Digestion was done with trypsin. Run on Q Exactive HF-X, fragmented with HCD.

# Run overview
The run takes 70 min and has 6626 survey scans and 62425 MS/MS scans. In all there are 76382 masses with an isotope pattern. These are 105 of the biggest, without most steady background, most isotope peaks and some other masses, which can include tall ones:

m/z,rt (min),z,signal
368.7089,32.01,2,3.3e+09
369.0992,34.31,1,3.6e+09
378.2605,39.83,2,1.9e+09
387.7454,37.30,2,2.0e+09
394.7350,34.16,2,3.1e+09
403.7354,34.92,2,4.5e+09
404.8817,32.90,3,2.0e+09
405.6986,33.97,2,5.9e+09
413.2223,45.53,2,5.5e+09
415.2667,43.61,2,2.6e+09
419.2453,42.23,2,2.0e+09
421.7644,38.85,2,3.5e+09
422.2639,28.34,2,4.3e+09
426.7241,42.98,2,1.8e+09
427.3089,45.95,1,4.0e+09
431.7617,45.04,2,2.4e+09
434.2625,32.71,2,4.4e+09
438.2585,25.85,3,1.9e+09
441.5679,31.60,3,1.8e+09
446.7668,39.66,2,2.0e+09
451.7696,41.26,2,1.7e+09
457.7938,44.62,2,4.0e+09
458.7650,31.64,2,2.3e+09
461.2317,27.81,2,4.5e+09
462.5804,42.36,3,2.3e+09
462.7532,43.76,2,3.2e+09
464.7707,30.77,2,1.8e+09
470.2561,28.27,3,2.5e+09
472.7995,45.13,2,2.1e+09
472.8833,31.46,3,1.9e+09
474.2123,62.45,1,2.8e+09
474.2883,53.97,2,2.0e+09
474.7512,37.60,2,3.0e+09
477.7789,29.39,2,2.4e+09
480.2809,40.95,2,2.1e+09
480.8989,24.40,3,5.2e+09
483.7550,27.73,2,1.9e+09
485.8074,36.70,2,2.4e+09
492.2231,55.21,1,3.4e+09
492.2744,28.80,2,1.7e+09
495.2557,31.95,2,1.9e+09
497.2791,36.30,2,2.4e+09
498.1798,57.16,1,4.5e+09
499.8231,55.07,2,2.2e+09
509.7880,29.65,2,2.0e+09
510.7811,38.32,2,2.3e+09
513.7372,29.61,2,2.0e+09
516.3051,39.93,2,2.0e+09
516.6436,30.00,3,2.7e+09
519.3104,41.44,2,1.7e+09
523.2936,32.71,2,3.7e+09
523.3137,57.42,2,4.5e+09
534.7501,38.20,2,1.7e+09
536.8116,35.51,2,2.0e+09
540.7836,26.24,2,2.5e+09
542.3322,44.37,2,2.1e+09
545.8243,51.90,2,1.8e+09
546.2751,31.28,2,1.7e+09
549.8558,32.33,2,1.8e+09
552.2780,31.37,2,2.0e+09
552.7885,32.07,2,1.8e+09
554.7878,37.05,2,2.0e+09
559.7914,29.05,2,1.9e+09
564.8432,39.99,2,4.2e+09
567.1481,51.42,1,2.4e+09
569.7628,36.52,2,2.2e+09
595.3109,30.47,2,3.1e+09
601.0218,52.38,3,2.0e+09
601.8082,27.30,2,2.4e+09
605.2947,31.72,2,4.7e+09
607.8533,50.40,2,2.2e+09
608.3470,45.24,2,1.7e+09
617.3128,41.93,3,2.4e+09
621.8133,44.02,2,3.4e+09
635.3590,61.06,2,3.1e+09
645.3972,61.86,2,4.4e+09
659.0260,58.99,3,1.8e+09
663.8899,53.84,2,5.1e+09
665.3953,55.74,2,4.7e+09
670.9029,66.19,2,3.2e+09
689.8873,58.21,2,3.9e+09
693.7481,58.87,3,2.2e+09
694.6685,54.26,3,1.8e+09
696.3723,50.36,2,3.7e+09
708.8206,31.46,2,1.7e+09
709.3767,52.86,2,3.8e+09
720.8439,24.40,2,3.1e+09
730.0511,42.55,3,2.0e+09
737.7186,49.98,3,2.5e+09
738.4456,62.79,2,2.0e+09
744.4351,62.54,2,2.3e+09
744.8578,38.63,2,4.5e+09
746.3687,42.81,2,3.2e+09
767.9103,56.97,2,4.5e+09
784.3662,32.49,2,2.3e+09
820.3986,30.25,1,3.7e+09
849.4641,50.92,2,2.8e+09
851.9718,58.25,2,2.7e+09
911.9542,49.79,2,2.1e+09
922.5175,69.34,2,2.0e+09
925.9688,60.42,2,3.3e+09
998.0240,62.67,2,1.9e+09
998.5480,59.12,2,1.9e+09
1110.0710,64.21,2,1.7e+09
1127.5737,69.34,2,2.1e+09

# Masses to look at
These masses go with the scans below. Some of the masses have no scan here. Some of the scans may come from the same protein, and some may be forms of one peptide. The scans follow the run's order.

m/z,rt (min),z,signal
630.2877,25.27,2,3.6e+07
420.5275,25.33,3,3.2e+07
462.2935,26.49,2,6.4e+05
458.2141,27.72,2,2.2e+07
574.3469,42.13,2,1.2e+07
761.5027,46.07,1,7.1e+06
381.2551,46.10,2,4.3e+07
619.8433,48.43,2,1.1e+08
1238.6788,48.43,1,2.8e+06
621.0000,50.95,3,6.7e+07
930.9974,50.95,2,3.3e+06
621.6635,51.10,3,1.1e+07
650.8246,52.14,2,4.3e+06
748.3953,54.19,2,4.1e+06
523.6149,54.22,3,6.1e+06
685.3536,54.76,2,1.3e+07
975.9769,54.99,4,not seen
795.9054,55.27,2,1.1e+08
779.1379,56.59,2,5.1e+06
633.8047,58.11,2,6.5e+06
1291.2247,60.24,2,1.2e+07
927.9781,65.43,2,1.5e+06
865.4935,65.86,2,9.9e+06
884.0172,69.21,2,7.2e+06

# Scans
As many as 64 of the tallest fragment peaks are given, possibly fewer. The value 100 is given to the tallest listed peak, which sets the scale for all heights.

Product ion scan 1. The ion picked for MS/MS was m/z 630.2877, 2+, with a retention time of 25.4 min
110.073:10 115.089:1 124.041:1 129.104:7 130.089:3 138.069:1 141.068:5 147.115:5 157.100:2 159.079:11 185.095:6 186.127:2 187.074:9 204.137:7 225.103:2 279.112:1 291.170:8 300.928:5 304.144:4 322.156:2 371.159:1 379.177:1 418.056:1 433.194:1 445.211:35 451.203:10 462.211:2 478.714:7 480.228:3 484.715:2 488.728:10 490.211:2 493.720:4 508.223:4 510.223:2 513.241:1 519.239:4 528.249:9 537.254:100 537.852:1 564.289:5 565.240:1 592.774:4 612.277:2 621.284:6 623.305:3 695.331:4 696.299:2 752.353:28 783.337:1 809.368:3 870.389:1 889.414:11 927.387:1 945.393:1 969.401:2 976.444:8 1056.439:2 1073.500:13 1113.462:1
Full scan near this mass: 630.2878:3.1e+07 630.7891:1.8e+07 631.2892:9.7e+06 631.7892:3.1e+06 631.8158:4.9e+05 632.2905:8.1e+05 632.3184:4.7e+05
Peptide call: GEPSHGMIC[Carbamidomethyl]SGK
Match probability: 99%
Protein: DUF4479 and tRNA-binding domain-containing protein (RAK27_15670, A0AAW9JXQ9)
Peak labels: 110.073 is imm H | 129.104 is y1-H2O | 130.089 is y1-NH3 | 147.115 is y1 | 157.100 is PS-CO internal | 159.079 is a2 | 185.095 is PS internal | 186.127 is y2-H2O | 187.074 is b2 | 204.137 is y2 | 225.103 is SH internal | 291.170 is y3 | 304.144 is PSH-H2O internal | 322.156 is PSH internal | 371.159 is b4 | 379.177 is PSHG internal | 433.194 is y4-H2O | 445.211 is y8 2+ | 451.203 is y4 | 480.228 is a5 | 488.728 is y9 2+ | 490.211 is b5-H2O | 508.223 is b5 | 510.223 is PSHGM internal | 528.249 is y10-H2O 2+ | 537.254 is y10 2+ | 564.289 is y5 | 565.240 is b6 | 592.774 is y11-H2O 2+ | 621.284 is precursor-H2O 2+ | 623.305 is PSHGMI internal | 695.331 is y6 | 752.353 is y7 | 809.368 is b8 | 889.414 is y8 | 969.401 is b9 | 976.444 is y9 | 1056.439 is b10 | 1073.500 is y10 | 1113.462 is b11

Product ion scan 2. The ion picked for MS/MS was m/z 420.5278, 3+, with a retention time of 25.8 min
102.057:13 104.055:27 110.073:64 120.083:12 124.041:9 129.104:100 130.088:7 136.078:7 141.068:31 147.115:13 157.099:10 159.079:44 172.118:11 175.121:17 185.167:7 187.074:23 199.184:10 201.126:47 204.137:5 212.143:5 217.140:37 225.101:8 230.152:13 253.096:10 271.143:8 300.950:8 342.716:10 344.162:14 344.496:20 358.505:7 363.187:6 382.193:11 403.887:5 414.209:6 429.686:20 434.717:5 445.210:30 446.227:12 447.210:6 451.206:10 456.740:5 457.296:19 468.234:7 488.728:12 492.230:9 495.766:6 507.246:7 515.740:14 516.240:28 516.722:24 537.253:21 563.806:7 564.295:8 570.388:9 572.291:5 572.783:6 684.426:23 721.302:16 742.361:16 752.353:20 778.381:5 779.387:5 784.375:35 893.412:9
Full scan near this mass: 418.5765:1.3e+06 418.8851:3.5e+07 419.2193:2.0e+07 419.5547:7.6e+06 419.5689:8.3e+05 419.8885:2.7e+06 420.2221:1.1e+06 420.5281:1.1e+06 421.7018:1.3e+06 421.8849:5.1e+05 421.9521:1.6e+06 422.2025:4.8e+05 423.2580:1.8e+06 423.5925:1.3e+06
The same neutral mass as scan 1, at another charge and at about the same time. Recurring here: scan 1's b2, y1, y2, y4, y7, y8 2+, y9 2+ and y10 2+.
Peptide call: GEPSHGMIC[Carbamidomethyl]SGK
Match probability: 99%
Protein: DUF4479 and tRNA-binding domain-containing protein (RAK27_15670, A0AAW9JXQ9)
Peak labels: 102.057 is imm E | 104.055 is imm M | 110.073 is imm H | 129.104 is y1-H2O | 130.088 is y1-NH3 | 147.115 is y1 | 159.079 is a2 | 187.074 is b2 | 204.137 is y2 | 358.505 is y10 3+ | 445.210 is y8 2+ | 451.206 is y4 | 488.728 is y9 2+ | 537.253 is y10 2+ | 752.353 is y7

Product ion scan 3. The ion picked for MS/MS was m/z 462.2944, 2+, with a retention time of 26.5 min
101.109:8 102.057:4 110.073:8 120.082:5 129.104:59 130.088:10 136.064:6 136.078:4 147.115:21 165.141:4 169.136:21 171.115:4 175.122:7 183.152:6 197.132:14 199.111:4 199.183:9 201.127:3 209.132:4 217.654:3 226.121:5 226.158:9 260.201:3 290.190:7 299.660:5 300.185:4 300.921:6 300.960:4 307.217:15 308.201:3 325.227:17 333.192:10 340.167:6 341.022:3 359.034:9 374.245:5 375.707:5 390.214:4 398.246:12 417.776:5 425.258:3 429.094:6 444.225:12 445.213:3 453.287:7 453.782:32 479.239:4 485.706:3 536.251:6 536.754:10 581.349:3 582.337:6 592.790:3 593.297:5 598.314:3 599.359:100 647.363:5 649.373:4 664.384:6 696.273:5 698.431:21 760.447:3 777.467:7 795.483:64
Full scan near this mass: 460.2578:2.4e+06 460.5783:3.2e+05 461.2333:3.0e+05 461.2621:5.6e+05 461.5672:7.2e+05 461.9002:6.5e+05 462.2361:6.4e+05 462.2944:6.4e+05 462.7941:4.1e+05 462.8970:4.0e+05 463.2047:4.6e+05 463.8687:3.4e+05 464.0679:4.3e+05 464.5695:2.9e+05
Peptide call: unidentified

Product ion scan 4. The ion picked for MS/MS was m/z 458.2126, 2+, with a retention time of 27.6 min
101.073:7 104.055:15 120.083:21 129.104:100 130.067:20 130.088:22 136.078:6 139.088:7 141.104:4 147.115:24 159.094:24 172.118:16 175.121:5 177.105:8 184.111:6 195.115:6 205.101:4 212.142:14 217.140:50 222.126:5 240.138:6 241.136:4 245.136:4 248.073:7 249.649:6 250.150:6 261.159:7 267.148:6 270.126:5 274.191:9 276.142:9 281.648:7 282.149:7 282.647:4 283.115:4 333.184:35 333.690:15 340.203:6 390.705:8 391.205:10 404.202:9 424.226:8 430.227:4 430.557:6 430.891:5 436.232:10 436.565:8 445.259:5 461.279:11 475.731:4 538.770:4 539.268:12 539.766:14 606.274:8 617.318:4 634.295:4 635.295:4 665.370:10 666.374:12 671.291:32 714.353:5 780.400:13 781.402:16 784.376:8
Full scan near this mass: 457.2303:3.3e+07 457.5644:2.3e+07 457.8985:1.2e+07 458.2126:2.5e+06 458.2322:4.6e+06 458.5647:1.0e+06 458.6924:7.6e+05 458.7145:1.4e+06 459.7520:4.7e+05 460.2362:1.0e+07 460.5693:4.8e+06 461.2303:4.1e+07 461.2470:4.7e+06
Peptide call: MISC[Carbamidomethyl]YNK
Match probability: 99%
Protein: DUF4479 and tRNA-binding domain-containing protein (RAK27_15670, A0AAW9JXQ9)
Peak labels: 104.055 is imm M | 129.104 is y1-H2O | 130.088 is y1-NH3 | 136.078 is imm Y | 147.115 is y1 | 217.140 is a2 | 245.136 is b2 | 261.159 is y2 | 424.226 is y3 | 671.291 is y5 | 784.376 is y6
Probably mixed in: M[Oxidation]KQWNGFKGEK, charge 3, m/z 456.90; its peaks: 276.142 is b2 | 333.184 is y3 | 404.202 is b3 | 461.279 is y4 | 665.370 is y6

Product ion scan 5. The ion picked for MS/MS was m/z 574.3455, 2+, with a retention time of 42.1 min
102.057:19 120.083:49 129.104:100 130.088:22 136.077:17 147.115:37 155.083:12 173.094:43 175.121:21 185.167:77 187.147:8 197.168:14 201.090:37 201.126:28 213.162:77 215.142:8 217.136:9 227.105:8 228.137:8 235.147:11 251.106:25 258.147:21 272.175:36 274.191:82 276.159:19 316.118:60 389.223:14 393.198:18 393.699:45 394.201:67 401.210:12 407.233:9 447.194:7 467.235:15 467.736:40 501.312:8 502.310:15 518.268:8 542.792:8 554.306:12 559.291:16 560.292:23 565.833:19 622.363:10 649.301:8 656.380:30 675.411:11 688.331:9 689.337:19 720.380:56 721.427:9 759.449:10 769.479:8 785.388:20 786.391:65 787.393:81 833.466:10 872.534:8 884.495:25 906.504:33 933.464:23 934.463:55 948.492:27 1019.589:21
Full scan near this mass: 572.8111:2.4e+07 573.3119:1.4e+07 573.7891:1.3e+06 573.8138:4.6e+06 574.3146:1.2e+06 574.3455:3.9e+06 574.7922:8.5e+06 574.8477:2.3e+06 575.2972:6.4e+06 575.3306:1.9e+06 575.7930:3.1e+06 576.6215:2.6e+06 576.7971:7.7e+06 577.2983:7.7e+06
Peptide call: KIEQFLIEK
Match probability: 90%
Protein: Inositol monophosphatase family protein (RAK27_16770, A0AAW9JXD4)
Peak labels: 102.057 is imm E | 120.083 is imm F | 129.104 is y1-H2O | 130.088 is y1-NH3 | 147.115 is y1 | 258.147 is y2-H2O | 276.159 is y2 | 565.833 is precursor-NH3 2+ | 759.449 is b6 | 872.534 is b7 | 906.504 is y7 | 1019.589 is y8
Probably mixed in: AEDIM[Oxidation]ALDVR, charge 2, m/z 574.79; its peaks: 175.121 is y1 | 201.090 is b2 | 274.191 is y2 | 316.118 is b3 | 720.380 is y6 | 833.466 is y7 | 948.492 is y8

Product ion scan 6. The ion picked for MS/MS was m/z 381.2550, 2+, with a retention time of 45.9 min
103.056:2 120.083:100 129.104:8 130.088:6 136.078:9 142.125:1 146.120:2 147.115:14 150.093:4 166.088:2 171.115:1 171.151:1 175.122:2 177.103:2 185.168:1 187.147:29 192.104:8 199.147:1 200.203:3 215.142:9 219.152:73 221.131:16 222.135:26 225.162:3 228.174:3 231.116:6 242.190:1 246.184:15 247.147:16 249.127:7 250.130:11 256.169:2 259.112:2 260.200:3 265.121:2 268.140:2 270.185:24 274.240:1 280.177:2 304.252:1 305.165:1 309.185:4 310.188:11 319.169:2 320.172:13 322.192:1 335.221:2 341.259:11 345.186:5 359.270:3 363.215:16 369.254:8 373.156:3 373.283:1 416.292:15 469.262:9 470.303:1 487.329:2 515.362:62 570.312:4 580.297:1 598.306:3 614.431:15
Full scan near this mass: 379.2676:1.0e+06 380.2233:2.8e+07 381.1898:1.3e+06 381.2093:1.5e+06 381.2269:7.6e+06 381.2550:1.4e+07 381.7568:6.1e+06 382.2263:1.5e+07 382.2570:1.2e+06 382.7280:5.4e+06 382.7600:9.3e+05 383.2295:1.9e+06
Peptide call: FVVGLVK
Match probability: 99%
Protein: DUF4479 and tRNA-binding domain-containing protein (RAK27_15670, A0AAW9JXQ9)
Peak labels: 120.083 is imm F | 129.104 is y1-H2O | 130.088 is y1-NH3 | 147.115 is y1 | 171.115 is GL internal | 171.151 is VV-CO internal | 199.147 is VV internal | 219.152 is a2 | 228.174 is y2-H2O | 246.184 is y2 | 247.147 is b2 | 256.169 is VVG internal | 270.185 is VGL internal | 341.259 is y3-H2O | 359.270 is y3 | 369.254 is VVGL internal | 416.292 is y4 | 515.362 is y5 | 614.431 is y6

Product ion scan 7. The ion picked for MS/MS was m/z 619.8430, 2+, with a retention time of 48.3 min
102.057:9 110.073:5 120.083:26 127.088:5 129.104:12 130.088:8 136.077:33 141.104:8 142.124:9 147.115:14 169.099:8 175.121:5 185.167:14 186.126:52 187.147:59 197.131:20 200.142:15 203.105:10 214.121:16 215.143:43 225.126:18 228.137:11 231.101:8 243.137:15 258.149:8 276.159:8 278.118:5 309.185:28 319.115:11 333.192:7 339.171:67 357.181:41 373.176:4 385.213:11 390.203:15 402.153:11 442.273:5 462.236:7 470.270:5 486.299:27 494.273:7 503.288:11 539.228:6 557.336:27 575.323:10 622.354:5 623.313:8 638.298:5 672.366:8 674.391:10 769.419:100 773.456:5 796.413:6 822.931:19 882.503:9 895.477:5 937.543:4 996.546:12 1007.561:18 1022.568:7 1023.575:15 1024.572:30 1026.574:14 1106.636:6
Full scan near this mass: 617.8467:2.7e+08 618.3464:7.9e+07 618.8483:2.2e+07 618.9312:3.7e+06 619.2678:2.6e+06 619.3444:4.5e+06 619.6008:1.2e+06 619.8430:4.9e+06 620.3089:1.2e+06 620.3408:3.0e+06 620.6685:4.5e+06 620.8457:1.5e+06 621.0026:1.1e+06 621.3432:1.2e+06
Peptide call: ELNLPDAPLEK
Match probability: 99%
Protein: DUF4479 and tRNA-binding domain-containing protein (RAK27_15670, A0AAW9JXQ9)
Peak labels: 102.057 is a1 | 129.104 is y1-H2O | 130.088 is y1-NH3 | 141.104 is AP-CO internal | 147.115 is y1 | 169.099 is AP internal | 200.142 is LN-CO internal | 215.143 is a2 | 225.126 is b2-H2O | 228.137 is LN internal | 243.137 is b2 | 258.149 is y2-H2O | 276.159 is y2 | 339.171 is b3-H2O | 357.181 is b3 | 385.213 is y7 2+ | 442.273 is a4 | 470.270 is b4 | 486.299 is y4 | 557.336 is y5 | 623.313 is PDAPLE internal | 672.366 is y6 | 769.419 is y7 | 882.503 is y8 | 996.546 is y9

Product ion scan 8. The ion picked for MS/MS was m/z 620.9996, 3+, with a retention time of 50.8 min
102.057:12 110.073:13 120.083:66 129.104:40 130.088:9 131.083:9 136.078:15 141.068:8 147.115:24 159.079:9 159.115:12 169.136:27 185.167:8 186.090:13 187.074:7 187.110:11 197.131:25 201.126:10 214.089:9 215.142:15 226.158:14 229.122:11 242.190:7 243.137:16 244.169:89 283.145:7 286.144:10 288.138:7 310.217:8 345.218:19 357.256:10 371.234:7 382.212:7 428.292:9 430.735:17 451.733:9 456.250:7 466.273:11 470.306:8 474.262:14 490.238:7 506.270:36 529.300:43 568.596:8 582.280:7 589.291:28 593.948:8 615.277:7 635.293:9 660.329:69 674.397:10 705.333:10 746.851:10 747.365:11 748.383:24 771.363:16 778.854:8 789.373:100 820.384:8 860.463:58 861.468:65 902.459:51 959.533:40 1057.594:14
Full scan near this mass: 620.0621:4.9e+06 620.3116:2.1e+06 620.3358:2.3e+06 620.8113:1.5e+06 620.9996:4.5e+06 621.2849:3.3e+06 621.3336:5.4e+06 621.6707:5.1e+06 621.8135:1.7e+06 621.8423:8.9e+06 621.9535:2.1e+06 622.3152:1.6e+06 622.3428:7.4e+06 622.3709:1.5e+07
Peptide call: LKEVGFADVLEADETPK
Match probability: 99%
Protein: DUF4479 and tRNA-binding domain-containing protein (RAK27_15670, A0AAW9JXQ9)
Peak labels: 102.057 is imm E | 120.083 is imm F | 129.104 is y1-H2O | 130.088 is y1-NH3 | 147.115 is y1 | 159.079 is AD-CO internal | 187.074 is AD internal | 215.142 is LE-CO internal | 226.158 is y2-H2O | 229.122 is y4-NH3 2+ | 242.190 is b2 | 243.137 is LE internal | 244.169 is y2 | 286.144 is y5-H2O 2+ | 345.218 is y3 | 371.234 is b3 | 430.735 is b8 2+ | 451.733 is y8 2+ | 456.250 is y4-H2O | 470.306 is b4 | 474.262 is y4 | 589.291 is y5 | 660.329 is y6 | 674.397 is b6 | 771.363 is y7-H2O | 789.373 is y7 | 860.463 is b8 | 902.459 is y8 | 959.533 is b9
Probably mixed in: ANPVILEPMMK, charge 2, m/z 621.84; its peaks: 186.090 is b2 | 283.145 is b3 | 382.212 is b4 | 748.383 is y6 | 861.468 is y7 | 1057.594 is y9

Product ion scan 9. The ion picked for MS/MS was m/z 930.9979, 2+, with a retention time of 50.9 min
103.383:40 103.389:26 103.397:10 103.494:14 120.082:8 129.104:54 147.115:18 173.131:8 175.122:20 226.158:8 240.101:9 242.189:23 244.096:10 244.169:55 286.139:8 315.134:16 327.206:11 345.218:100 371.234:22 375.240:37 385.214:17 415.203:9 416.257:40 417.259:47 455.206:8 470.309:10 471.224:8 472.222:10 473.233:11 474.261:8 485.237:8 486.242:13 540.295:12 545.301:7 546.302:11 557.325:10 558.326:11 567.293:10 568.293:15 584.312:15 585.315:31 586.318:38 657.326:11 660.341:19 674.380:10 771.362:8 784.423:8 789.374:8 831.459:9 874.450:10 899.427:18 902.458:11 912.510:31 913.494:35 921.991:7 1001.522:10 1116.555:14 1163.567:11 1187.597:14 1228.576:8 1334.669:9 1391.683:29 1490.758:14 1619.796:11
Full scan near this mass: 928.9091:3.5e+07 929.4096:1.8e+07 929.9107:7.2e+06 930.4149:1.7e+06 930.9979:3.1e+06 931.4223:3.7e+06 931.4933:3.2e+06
The same neutral mass as scan 8, at another charge and at about the same time. Recurring here: that scan's b3, b4, y1, y2, y3, y4, y7 and y8.
Peptide call: LKEVGFADVLEADETPK
Match probability: 98%
Protein: DUF4479 and tRNA-binding domain-containing protein (RAK27_15670, A0AAW9JXQ9)
Peak labels: 120.082 is imm F | 129.104 is y1-H2O | 147.115 is y1 | 226.158 is y2-H2O | 242.189 is b2 | 244.169 is y2 | 327.206 is y3-H2O | 345.218 is y3 | 371.234 is b3 | 470.309 is b4 | 474.261 is y4 | 771.362 is y7-H2O | 789.374 is y7 | 874.450 is y16 2+ | 902.458 is y8 | 921.991 is precursor-H2O 2+ | 1001.522 is y9 | 1116.555 is y10 | 1187.597 is y11 | 1334.669 is y12 | 1391.683 is y13 | 1490.758 is y14 | 1619.796 is y15

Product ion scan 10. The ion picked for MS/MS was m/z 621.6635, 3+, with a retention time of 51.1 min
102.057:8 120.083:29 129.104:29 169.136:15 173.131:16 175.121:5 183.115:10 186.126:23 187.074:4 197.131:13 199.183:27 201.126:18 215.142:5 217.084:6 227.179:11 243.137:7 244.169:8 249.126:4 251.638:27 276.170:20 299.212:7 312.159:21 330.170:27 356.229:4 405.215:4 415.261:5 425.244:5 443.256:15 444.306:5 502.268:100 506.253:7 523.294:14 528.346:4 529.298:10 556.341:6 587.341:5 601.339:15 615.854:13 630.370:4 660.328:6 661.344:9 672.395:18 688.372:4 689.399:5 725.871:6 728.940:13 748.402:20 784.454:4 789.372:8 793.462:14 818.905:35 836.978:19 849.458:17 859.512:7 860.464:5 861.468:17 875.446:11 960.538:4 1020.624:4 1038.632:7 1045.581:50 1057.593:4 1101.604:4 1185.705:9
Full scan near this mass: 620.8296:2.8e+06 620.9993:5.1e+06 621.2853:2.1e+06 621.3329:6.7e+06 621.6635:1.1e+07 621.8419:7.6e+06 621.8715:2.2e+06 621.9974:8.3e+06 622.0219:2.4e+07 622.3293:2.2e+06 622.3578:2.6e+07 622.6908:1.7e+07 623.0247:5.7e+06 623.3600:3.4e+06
Peptide call: ILGEEGYGDKIEDLVGR
Match probability: 90%
Protein: Inositol monophosphatase family protein (RAK27_16770, A0AAW9JXD4)
Peak labels: 102.057 is imm E | 175.121 is y1 | 199.183 is a2 | 227.179 is b2 | 661.344 is y12 2+ | 688.372 is y6 | 725.871 is y13 2+ | 818.905 is y15 2+ | 875.446 is y16 2+ | 1101.604 is y10
Probably mixed in: ANPVILEPMMK, charge 2, m/z 621.84; its peaks: 506.253 is y4 | 861.468 is y7 | 960.538 is y8 | 1057.593 is y9

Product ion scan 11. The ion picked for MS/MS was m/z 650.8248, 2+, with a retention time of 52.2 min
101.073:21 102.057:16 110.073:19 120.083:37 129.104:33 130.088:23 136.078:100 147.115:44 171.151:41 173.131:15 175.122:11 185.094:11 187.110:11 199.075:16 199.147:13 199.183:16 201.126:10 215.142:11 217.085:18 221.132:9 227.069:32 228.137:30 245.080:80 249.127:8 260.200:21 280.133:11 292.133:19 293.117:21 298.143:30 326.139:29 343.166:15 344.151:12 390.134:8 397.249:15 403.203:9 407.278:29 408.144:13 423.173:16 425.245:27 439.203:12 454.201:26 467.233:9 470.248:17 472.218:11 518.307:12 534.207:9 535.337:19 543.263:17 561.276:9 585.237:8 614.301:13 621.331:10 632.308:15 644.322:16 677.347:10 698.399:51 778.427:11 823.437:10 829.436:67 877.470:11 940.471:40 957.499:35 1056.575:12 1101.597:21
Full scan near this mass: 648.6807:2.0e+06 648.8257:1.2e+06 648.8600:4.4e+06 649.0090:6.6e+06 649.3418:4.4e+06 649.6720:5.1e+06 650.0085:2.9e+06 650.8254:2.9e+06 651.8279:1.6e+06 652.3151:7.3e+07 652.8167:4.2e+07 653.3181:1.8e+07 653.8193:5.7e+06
Peptide call: EDVQMYQFLK
Match probability: 99%
Protein: Probable GTP-binding protein EngB (yihA, A0AAW9K4M4)
Peak labels: 101.073 is imm Q | 102.057 is a1 | 120.083 is imm F | 129.104 is y1-H2O | 130.088 is y1-NH3 | 136.078 is imm Y | 147.115 is y1 | 217.085 is a2 | 227.069 is b2-H2O | 228.137 is VQ internal | 245.080 is b2 | 260.200 is y2 | 292.133 is YQ internal | 326.139 is b3-H2O | 343.166 is DVQ internal | 344.151 is b3 | 423.173 is QMY internal | 439.203 is YQF internal | 454.201 is b4-H2O | 518.307 is y4-NH3 | 535.337 is y4 | 585.237 is b5-H2O | 698.399 is y5 | 829.436 is y6 | 940.471 is y7-NH3 | 957.499 is y7 | 1056.575 is y8

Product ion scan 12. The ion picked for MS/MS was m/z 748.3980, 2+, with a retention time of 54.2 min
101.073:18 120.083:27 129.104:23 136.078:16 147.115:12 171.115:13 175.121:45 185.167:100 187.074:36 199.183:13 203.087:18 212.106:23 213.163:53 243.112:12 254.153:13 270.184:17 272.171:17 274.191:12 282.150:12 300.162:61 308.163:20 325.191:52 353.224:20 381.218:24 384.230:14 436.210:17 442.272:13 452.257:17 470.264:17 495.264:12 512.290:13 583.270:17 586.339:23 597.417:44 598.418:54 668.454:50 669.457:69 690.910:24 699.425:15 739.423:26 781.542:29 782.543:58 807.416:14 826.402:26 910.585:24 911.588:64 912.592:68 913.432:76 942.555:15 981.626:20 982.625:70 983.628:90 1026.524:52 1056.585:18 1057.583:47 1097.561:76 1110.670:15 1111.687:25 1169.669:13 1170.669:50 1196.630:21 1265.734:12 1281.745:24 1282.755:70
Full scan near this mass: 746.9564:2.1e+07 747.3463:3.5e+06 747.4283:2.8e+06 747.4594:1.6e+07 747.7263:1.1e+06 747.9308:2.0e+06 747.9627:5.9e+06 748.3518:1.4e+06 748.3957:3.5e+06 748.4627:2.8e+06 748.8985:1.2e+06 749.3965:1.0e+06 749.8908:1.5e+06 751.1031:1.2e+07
Peptide call: EGLVALSSGVFSSDK
Match probability: 99%
Protein: Inositol monophosphatase family protein (RAK27_16770, A0AAW9JXD4)
Peak labels: 120.083 is imm F | 129.104 is y1-H2O | 147.115 is y1 | 187.074 is b2 | 282.150 is b3-H2O | 300.162 is b3 | 381.218 is b4-H2O | 436.210 is y4 | 442.272 is a5 | 452.257 is b5-H2O | 470.264 is b5 | 826.402 is y8 | 913.432 is y9 | 1026.524 is y10 | 1097.561 is y11 | 1196.630 is y12
Probably mixed in: VIGNQAEIAPLLVR, charge 2, m/z 746.96; its peaks: 175.121 is y1 | 213.163 is b2 | 270.184 is b3 | 274.191 is y2 | 384.230 is b4 | 512.290 is b5 | 597.417 is y5 | 668.454 is y6 | 781.542 is y7 | 910.585 is y8 | 981.626 is y9

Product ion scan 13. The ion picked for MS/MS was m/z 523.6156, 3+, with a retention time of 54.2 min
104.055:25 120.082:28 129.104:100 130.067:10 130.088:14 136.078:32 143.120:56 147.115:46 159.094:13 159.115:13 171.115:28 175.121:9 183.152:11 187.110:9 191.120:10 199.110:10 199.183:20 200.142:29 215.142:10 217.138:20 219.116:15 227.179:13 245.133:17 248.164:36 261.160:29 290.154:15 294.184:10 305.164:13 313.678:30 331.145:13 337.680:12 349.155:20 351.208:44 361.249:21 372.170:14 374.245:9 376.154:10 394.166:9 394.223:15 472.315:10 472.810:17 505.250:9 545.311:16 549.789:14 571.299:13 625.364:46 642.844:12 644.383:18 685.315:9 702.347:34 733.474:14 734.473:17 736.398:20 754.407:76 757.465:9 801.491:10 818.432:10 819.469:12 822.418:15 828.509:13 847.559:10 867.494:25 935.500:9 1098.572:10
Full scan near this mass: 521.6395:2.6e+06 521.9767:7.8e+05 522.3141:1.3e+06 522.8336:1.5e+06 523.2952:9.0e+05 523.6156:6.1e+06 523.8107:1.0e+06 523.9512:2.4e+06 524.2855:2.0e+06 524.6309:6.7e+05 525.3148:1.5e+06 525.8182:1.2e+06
Peptide call: AKWGQMLETYLTK
Match probability: 99%
Protein: Probable GTP-binding protein EngB (yihA, A0AAW9K4M4)
Peak labels: 104.055 is imm M | 129.104 is y1-H2O | 130.088 is y1-NH3 | 136.078 is imm Y | 147.115 is y1 | 159.094 is imm W | 200.142 is b2 | 248.164 is y2 | 361.249 is y3 | 372.170 is WGQ internal | 376.154 is ETY-H2O internal | 394.166 is ETY internal | 625.364 is y5 | 685.315 is b6-NH3 | 702.347 is b6 | 736.398 is y6-H2O | 754.407 is y6 | 867.494 is y7

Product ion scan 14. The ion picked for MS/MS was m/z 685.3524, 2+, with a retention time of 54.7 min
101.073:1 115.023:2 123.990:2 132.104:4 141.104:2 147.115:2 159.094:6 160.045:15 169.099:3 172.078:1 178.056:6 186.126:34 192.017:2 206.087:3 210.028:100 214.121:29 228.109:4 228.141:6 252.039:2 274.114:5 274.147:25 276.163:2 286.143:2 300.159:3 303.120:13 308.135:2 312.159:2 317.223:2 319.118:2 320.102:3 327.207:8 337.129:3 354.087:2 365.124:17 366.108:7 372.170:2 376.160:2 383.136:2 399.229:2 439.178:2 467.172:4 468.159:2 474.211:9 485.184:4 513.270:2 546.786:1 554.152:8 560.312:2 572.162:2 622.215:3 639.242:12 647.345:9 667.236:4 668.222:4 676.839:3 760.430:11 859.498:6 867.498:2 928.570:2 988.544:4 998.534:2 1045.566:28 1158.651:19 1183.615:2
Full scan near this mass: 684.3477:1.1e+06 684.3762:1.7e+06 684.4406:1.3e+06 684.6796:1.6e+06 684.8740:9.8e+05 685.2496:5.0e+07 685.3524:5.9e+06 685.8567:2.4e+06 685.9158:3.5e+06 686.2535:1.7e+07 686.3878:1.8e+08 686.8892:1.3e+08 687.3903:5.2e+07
Peptide call: WGQMLETYLTK
Match probability: 90%
Protein: Probable GTP-binding protein EngB (yihA, A0AAW9K4M4)
Peak labels: 101.073 is imm Q | 147.115 is y1 | 159.094 is imm W | 372.170 is b3 | 676.839 is precursor-NH3 2+ | 867.498 is y7 | 998.534 is y8 | 1183.615 is y10

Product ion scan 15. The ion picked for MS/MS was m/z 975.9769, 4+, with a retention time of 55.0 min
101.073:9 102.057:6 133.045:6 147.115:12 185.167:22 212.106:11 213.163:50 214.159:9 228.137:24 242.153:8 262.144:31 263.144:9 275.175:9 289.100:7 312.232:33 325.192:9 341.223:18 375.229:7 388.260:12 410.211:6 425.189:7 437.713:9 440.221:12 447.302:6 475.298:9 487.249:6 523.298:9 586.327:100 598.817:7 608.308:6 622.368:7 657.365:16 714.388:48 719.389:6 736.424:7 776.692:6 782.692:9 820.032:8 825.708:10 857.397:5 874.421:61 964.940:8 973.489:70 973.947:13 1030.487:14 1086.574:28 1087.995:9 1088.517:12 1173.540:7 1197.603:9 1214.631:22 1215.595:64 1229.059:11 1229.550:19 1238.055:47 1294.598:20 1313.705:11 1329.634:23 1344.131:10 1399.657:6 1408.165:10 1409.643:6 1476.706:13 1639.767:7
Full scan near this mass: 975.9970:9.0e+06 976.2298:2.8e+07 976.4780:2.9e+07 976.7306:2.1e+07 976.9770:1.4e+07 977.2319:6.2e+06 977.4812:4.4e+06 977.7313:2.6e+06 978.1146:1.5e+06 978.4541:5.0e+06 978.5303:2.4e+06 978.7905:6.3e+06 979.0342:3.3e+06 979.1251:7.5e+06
Peptide call: EC[Carbamidomethyl]VPHPDSDHLSITQTEIDNGEIVQIVC[Carbamidomethyl]GAPNIDK
Match probability: 99%
Protein: DUF4479 and tRNA-binding domain-containing protein (RAK27_15670, A0AAW9JXQ9)
Peak labels: 101.073 is imm Q | 102.057 is a1 | 133.045 is imm C(cam) | 147.115 is y1 | 212.106 is PN internal | 214.159 is QI-CO internal | 228.137 is VQ internal | 242.153 is QI internal | 262.144 is y2 | 289.100 is C[Carbamidomethyl]GA internal | 325.192 is PNI internal | 341.223 is IVQ internal | 375.229 is y3 | 437.713 is y8 2+ | 440.221 is PNID internal | 487.249 is y9 2+ | 586.327 is y5 | 598.817 is y11-H2O 2+ | 657.365 is y6 | 714.388 is y7 | 782.692 is b21 3+ | 825.708 is b22 3+ | 857.397 is y8-NH3 | 874.421 is y8 | 964.940 is b17-H2O 2+ | 973.489 is y9 | 973.947 is b17 2+ | 1030.487 is b18 2+ | 1086.574 is y10 | 1087.995 is b19 2+ | 1173.540 is b21 2+ | 1197.603 is y11-NH3 | 1214.631 is y11 | 1229.059 is b22-H2O 2+ | 1229.550 is b22-NH3 2+ | 1238.055 is b22 2+ | 1294.598 is b23 2+ | 1313.705 is y12 | 1344.131 is b24 2+ | 1399.657 is b25-NH3 2+ | 1408.165 is b25 2+
Probably mixed in: VLVYFNPDEEDEIIQK, charge 2, m/z 976.00; its peaks: 213.163 is b2 | 275.175 is y2 | 312.232 is b3 | 388.260 is y3 | 475.298 is b4 | 622.368 is b5 | 1215.595 is y10 | 1329.634 is y11 | 1476.706 is y12 | 1639.767 is y13

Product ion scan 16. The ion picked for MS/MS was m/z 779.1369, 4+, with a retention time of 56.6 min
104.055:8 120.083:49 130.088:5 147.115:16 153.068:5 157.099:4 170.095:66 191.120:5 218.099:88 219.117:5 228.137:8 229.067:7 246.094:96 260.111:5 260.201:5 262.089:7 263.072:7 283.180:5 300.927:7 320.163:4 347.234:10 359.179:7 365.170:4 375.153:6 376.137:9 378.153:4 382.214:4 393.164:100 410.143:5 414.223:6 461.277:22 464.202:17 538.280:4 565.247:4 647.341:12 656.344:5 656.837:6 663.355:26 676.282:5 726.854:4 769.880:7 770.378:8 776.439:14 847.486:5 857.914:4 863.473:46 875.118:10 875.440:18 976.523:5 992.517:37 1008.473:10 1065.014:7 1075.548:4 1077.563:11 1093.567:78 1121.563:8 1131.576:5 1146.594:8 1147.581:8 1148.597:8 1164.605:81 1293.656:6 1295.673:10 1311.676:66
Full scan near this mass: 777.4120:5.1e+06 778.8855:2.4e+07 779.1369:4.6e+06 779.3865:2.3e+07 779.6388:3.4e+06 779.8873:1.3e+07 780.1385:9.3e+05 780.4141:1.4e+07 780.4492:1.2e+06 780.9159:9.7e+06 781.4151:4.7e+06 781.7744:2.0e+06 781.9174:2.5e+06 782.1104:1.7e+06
Peptide call: VGAMMPNGLLIWDGELRGEPSHGMIC[Carbamidomethyl]SGK selected as M+1
Match probability: 60%
Next best: VGAMMPN[Deamidated]GLLIWDGELRGEPSHGMIC[Carbamidomethyl]SGK, probability 25%
The 1 Da shift has two readings: isotope or deamidation.
Protein: DUF4479 and tRNA-binding domain-containing protein (RAK27_15670, A0AAW9JXQ9)
Peak labels (first sequence): 104.055 is imm M | 130.088 is y1-NH3 | 147.115 is y1 | 157.099 is b2 | 228.137 is b3 | 359.179 is b4 | 857.914 is y16 2+ | 1008.473 is y18 2+ | 1065.014 is y19 2+ | 1121.563 is y20 2+

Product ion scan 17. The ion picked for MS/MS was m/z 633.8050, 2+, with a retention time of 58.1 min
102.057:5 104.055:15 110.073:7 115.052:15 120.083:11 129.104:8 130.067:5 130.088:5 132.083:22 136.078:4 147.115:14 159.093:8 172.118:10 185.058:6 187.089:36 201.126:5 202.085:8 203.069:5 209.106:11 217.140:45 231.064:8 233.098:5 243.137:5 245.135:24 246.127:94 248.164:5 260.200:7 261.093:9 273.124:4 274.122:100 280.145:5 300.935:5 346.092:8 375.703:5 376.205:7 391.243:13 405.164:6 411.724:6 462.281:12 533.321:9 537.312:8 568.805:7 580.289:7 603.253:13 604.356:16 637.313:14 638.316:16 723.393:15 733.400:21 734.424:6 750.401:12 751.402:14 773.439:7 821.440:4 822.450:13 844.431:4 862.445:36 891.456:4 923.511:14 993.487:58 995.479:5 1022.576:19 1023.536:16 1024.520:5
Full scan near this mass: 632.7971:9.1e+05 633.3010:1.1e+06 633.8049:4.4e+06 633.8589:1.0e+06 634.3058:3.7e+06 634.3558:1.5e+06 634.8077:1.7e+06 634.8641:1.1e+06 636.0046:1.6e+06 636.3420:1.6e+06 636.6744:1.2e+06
Peptide call: SWMEEAAAMIK
Match probability: 99%
Protein: Inositol monophosphatase family protein (RAK27_16770, A0AAW9JXD4)
Peak labels: 102.057 is imm E | 104.055 is imm M | 129.104 is y1-H2O | 130.088 is y1-NH3 | 147.115 is y1 | 159.093 is imm W | 233.098 is ME-CO internal | 246.127 is a2 | 260.200 is y2 | 261.093 is ME internal | 274.122 is b2 | 391.243 is y3 | 405.164 is b3 | 462.281 is y4 | 533.321 is y5 | 604.356 is y6 | 733.400 is y7 | 844.431 is y8-H2O | 862.445 is y8 | 993.487 is y9
Probably mixed in: MIVTVWGLGYK, charge 2, m/z 633.86; its peaks: 245.135 is b2 | 537.312 is y5 | 723.393 is y6 | 923.511 is y8 | 1022.576 is y9

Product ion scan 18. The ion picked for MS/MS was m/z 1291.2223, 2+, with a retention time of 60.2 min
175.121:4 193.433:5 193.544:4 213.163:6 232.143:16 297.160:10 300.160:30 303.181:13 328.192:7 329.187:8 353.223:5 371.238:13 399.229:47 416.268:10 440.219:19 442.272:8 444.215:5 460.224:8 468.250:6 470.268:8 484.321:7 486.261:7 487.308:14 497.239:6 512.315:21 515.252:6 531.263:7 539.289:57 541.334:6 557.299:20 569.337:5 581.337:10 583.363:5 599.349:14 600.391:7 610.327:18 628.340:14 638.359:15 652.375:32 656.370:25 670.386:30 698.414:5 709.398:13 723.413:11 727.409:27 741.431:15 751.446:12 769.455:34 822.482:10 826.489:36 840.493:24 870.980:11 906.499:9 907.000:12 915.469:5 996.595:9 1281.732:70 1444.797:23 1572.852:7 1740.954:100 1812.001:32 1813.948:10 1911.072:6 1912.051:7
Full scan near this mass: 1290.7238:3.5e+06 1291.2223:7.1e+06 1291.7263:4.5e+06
Peptide call: ADIVISAVAPAQYPSTGLPEIALAGR selected as M+1
Match probability: 99%
Protein: Probable GTP-binding protein EngB (yihA, A0AAW9K4M4)
Peak labels: 175.121 is y1 | 213.163 is IV internal | 232.143 is y2 | 297.160 is PAQ internal | 300.160 is b3 | 303.181 is y3 | 328.192 is DIV internal | 329.187 is SAVA internal | 399.229 is b4 | 416.268 is y4 | 460.224 is PAQY internal | 484.321 is a5 | 487.308 is y5 | 512.315 is b5 | 581.337 is b6-H2O | 583.363 is y6-NH3 | 599.349 is b6 | 600.391 is y6 | 652.375 is b7-H2O | 670.386 is b7 | 751.446 is b8-H2O | 769.455 is b8 | 822.482 is b9-H2O | 826.489 is y8 | 840.493 is b9 | 870.980 is y17 2+ | 906.499 is y18 2+ | 907.000 is y18 2+ 13C | 996.595 is y10 | 1281.732 is y13 | 1444.797 is y14 | 1572.852 is y15 | 1740.954 is y17 | 1812.001 is y18 | 1911.072 is y19

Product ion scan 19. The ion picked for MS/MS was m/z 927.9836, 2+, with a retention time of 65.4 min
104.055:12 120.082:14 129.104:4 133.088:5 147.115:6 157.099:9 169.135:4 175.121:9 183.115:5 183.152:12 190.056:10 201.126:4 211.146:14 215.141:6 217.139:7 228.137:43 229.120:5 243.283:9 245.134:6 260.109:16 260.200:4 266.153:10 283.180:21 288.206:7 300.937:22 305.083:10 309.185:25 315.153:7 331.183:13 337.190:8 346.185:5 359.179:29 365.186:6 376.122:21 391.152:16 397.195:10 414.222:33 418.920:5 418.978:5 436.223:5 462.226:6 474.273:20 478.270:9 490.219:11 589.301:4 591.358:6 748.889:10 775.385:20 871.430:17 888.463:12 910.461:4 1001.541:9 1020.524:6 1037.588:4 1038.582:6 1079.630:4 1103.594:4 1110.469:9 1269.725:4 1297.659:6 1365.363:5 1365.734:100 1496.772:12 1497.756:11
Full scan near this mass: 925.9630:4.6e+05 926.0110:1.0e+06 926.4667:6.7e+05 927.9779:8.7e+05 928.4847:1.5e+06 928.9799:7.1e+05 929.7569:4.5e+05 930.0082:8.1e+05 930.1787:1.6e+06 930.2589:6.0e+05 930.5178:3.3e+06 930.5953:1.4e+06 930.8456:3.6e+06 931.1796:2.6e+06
Peptide call: VGAMMPN[Ammonia-loss]GLLIWDGELR
Match probability: 70%
Protein: DUF4479 and tRNA-binding domain-containing protein (RAK27_15670, A0AAW9JXQ9), if the peptide is right
Peak labels: 104.055 is imm M | 129.104 is a2 | 157.099 is b2 | 175.121 is y1 | 228.137 is b3 | 260.109 is GAM internal | 288.206 is y2 | 331.183 is a4 | 359.179 is b4 | 365.186 is PN[Ammonia-loss]GL internal | 391.152 is GAMM internal | 462.226 is a5 | 474.273 is y4 | 478.270 is PN[Ammonia-loss]GLL internal | 490.219 is b5 | 589.301 is y5 | 591.358 is PN[Ammonia-loss]GLLI internal | 748.889 is y13 2+ | 775.385 is y6 | 888.463 is y7 | 1001.541 is y8 | 1365.734 is y12 | 1496.772 is y13

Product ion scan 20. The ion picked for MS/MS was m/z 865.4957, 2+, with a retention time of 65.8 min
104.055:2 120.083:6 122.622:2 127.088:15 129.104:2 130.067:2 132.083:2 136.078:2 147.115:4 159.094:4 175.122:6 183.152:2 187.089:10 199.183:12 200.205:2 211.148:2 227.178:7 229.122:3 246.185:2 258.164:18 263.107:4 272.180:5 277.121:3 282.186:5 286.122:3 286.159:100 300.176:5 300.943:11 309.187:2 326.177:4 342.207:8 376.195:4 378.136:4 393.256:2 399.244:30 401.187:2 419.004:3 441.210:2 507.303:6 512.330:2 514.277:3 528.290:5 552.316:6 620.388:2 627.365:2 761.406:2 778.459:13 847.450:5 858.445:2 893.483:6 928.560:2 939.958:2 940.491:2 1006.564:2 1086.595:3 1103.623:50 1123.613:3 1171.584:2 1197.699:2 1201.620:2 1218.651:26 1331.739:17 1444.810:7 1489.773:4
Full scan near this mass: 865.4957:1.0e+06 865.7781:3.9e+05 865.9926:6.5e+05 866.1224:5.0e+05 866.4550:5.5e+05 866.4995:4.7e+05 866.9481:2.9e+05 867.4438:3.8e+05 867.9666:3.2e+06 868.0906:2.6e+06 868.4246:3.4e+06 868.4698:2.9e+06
Peptide call: VWIIDPIDGTLNFVK
Match probability: 98%
Protein: Inositol monophosphatase family protein (RAK27_16770, A0AAW9JXD4)
Peak labels: 120.083 is imm F | 129.104 is y1-H2O | 147.115 is y1 | 159.094 is imm W | 183.152 is PI-CO internal | 199.183 is II-CO internal | 211.148 is PI internal | 227.178 is II internal | 229.122 is ID internal | 246.185 is y2 | 258.164 is a2 | 272.180 is WI-CO internal | 286.159 is b2 | 300.176 is WI internal | 326.177 is IDP internal | 342.207 is IID internal | 393.256 is y3 | 399.244 is b3 | 507.303 is y4 | 512.330 is b4 | 528.290 is WIID internal | 552.316 is y10 2+ | 620.388 is y5 | 627.365 is b5 | 778.459 is y7 | 893.483 is y8 | 1006.564 is y9 | 1086.595 is y10-NH3 | 1103.623 is y10 | 1201.620 is y11-NH3 | 1218.651 is y11 | 1331.739 is y12 | 1444.810 is y13

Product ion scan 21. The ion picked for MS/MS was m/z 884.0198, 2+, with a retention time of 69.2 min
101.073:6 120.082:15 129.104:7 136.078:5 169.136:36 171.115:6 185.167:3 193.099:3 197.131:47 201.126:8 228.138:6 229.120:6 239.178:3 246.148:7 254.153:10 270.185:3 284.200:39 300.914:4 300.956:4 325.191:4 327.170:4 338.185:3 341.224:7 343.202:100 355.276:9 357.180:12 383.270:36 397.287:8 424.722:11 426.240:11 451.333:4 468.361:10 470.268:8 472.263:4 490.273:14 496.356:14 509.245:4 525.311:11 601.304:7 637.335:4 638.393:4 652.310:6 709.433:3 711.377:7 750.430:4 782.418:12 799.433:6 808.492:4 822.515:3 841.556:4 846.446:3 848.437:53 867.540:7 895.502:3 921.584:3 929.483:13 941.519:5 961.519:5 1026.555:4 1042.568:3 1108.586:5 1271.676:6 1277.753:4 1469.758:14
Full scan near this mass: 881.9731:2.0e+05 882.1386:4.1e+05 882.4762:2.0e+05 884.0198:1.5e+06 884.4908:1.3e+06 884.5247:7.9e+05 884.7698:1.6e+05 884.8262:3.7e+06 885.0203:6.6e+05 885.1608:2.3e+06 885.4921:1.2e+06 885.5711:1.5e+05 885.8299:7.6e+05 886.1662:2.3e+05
Peptide call: GILVLPASAVVGEAFPVGA
Match probability: 99%
Protein: DUF4479 and tRNA-binding domain-containing protein (RAK27_15670, A0AAW9JXQ9)
Peak labels: 120.082 is imm F | 171.115 is b2 | 228.138 is y3-H2O | 246.148 is y3 | 254.153 is PVG internal | 270.185 is AVV internal | 284.200 is b3 | 325.191 is y4-H2O | 327.170 is PASA internal | 343.202 is y4 | 355.276 is a4 | 357.180 is VGEA internal | 383.270 is b4 | 426.240 is PASAV internal | 468.361 is a5 | 490.273 is y5 | 496.356 is b5 | 525.311 is PASAVV internal | 822.515 is b9 | 846.446 is y9 | 921.584 is b10 | 1271.676 is y14 | 1277.753 is b14

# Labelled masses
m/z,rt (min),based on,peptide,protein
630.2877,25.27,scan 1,GEPSHGMIC[Carbamidomethyl]SGK,DUF4479 and tRNA-binding domain-containing protein (A0AAW9JXQ9)
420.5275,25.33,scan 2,GEPSHGMIC[Carbamidomethyl]SGK,DUF4479 and tRNA-binding domain-containing protein (A0AAW9JXQ9)
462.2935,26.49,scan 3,unknown,-
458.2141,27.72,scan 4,MISC[Carbamidomethyl]YNK,DUF4479 and tRNA-binding domain-containing protein (A0AAW9JXQ9)
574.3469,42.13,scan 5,KIEQFLIEK,Inositol monophosphatase family protein (A0AAW9JXD4)
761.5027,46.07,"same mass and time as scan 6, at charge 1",FVVGLVK,DUF4479 and tRNA-binding domain-containing protein (A0AAW9JXQ9)
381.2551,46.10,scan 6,FVVGLVK,DUF4479 and tRNA-binding domain-containing protein (A0AAW9JXQ9)
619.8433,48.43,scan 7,ELNLPDAPLEK,DUF4479 and tRNA-binding domain-containing protein (A0AAW9JXQ9)
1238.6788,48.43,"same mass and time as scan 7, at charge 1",ELNLPDAPLEK,DUF4479 and tRNA-binding domain-containing protein (A0AAW9JXQ9)
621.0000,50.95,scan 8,LKEVGFADVLEADETPK,DUF4479 and tRNA-binding domain-containing protein (A0AAW9JXQ9)
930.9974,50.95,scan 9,LKEVGFADVLEADETPK,DUF4479 and tRNA-binding domain-containing protein (A0AAW9JXQ9)
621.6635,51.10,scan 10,ILGEEGYGDKIEDLVGR,Inositol monophosphatase family protein (A0AAW9JXD4)
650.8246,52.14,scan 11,EDVQMYQFLK,yihA
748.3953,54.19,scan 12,EGLVALSSGVFSSDK,Inositol monophosphatase family protein (A0AAW9JXD4)
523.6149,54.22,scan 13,AKWGQMLETYLTK,yihA
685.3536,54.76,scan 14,WGQMLETYLTK,yihA
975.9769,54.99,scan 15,EC[Carbamidomethyl]VPHPDSDHLSITQTEIDNGEIVQIVC[Carbamidomethyl]GAPNIDK,DUF4479 and tRNA-binding domain-containing protein (A0AAW9JXQ9)
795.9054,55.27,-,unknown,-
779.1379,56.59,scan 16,VGAMMPNGLLIWDGELRGEPSHGMIC[Carbamidomethyl]SGK selected as M+1 (uncertain),DUF4479 and tRNA-binding domain-containing protein (A0AAW9JXQ9)
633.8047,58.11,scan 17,SWMEEAAAMIK,Inositol monophosphatase family protein (A0AAW9JXD4)
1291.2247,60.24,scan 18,ADIVISAVAPAQYPSTGLPEIALAGR selected as M+1,yihA
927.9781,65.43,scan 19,VGAMMPN[Ammonia-loss]GLLIWDGELR (uncertain),"DUF4479 and tRNA-binding domain-containing protein (A0AAW9JXQ9), if the peptide is right"
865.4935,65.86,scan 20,VWIIDPIDGTLNFVK,Inositol monophosphatase family protein (A0AAW9JXD4)
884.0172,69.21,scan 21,GILVLPASAVVGEAFPVGA,DUF4479 and tRNA-binding domain-containing protein (A0AAW9JXQ9)

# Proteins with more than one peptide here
- Scans 1, 2, 4, 6, 7, 8, 9, 15, 16 and 21: 8 peptides of DUF4479 and tRNA-binding domain-containing protein (RAK27_15670, A0AAW9JXQ9). These scans cover residues 1-7, 79-137 and 146-204 of its 204 residues. Scan 19 may belong here too.
- Scans 5, 10, 12, 17 and 20: 5 peptides of Inositol monophosphatase family protein (RAK27_16770, A0AAW9JXD4). These scans cover residues 12-22, 47-55, 65-96 and 152-166 of its 259 residues.
- Scans 11, 13, 14 and 18: 4 peptides of Probable GTP-binding protein EngB (yihA, A0AAW9K4M4). These scans cover residues 6-31, 90-102 and 122-131 of its 195 residues.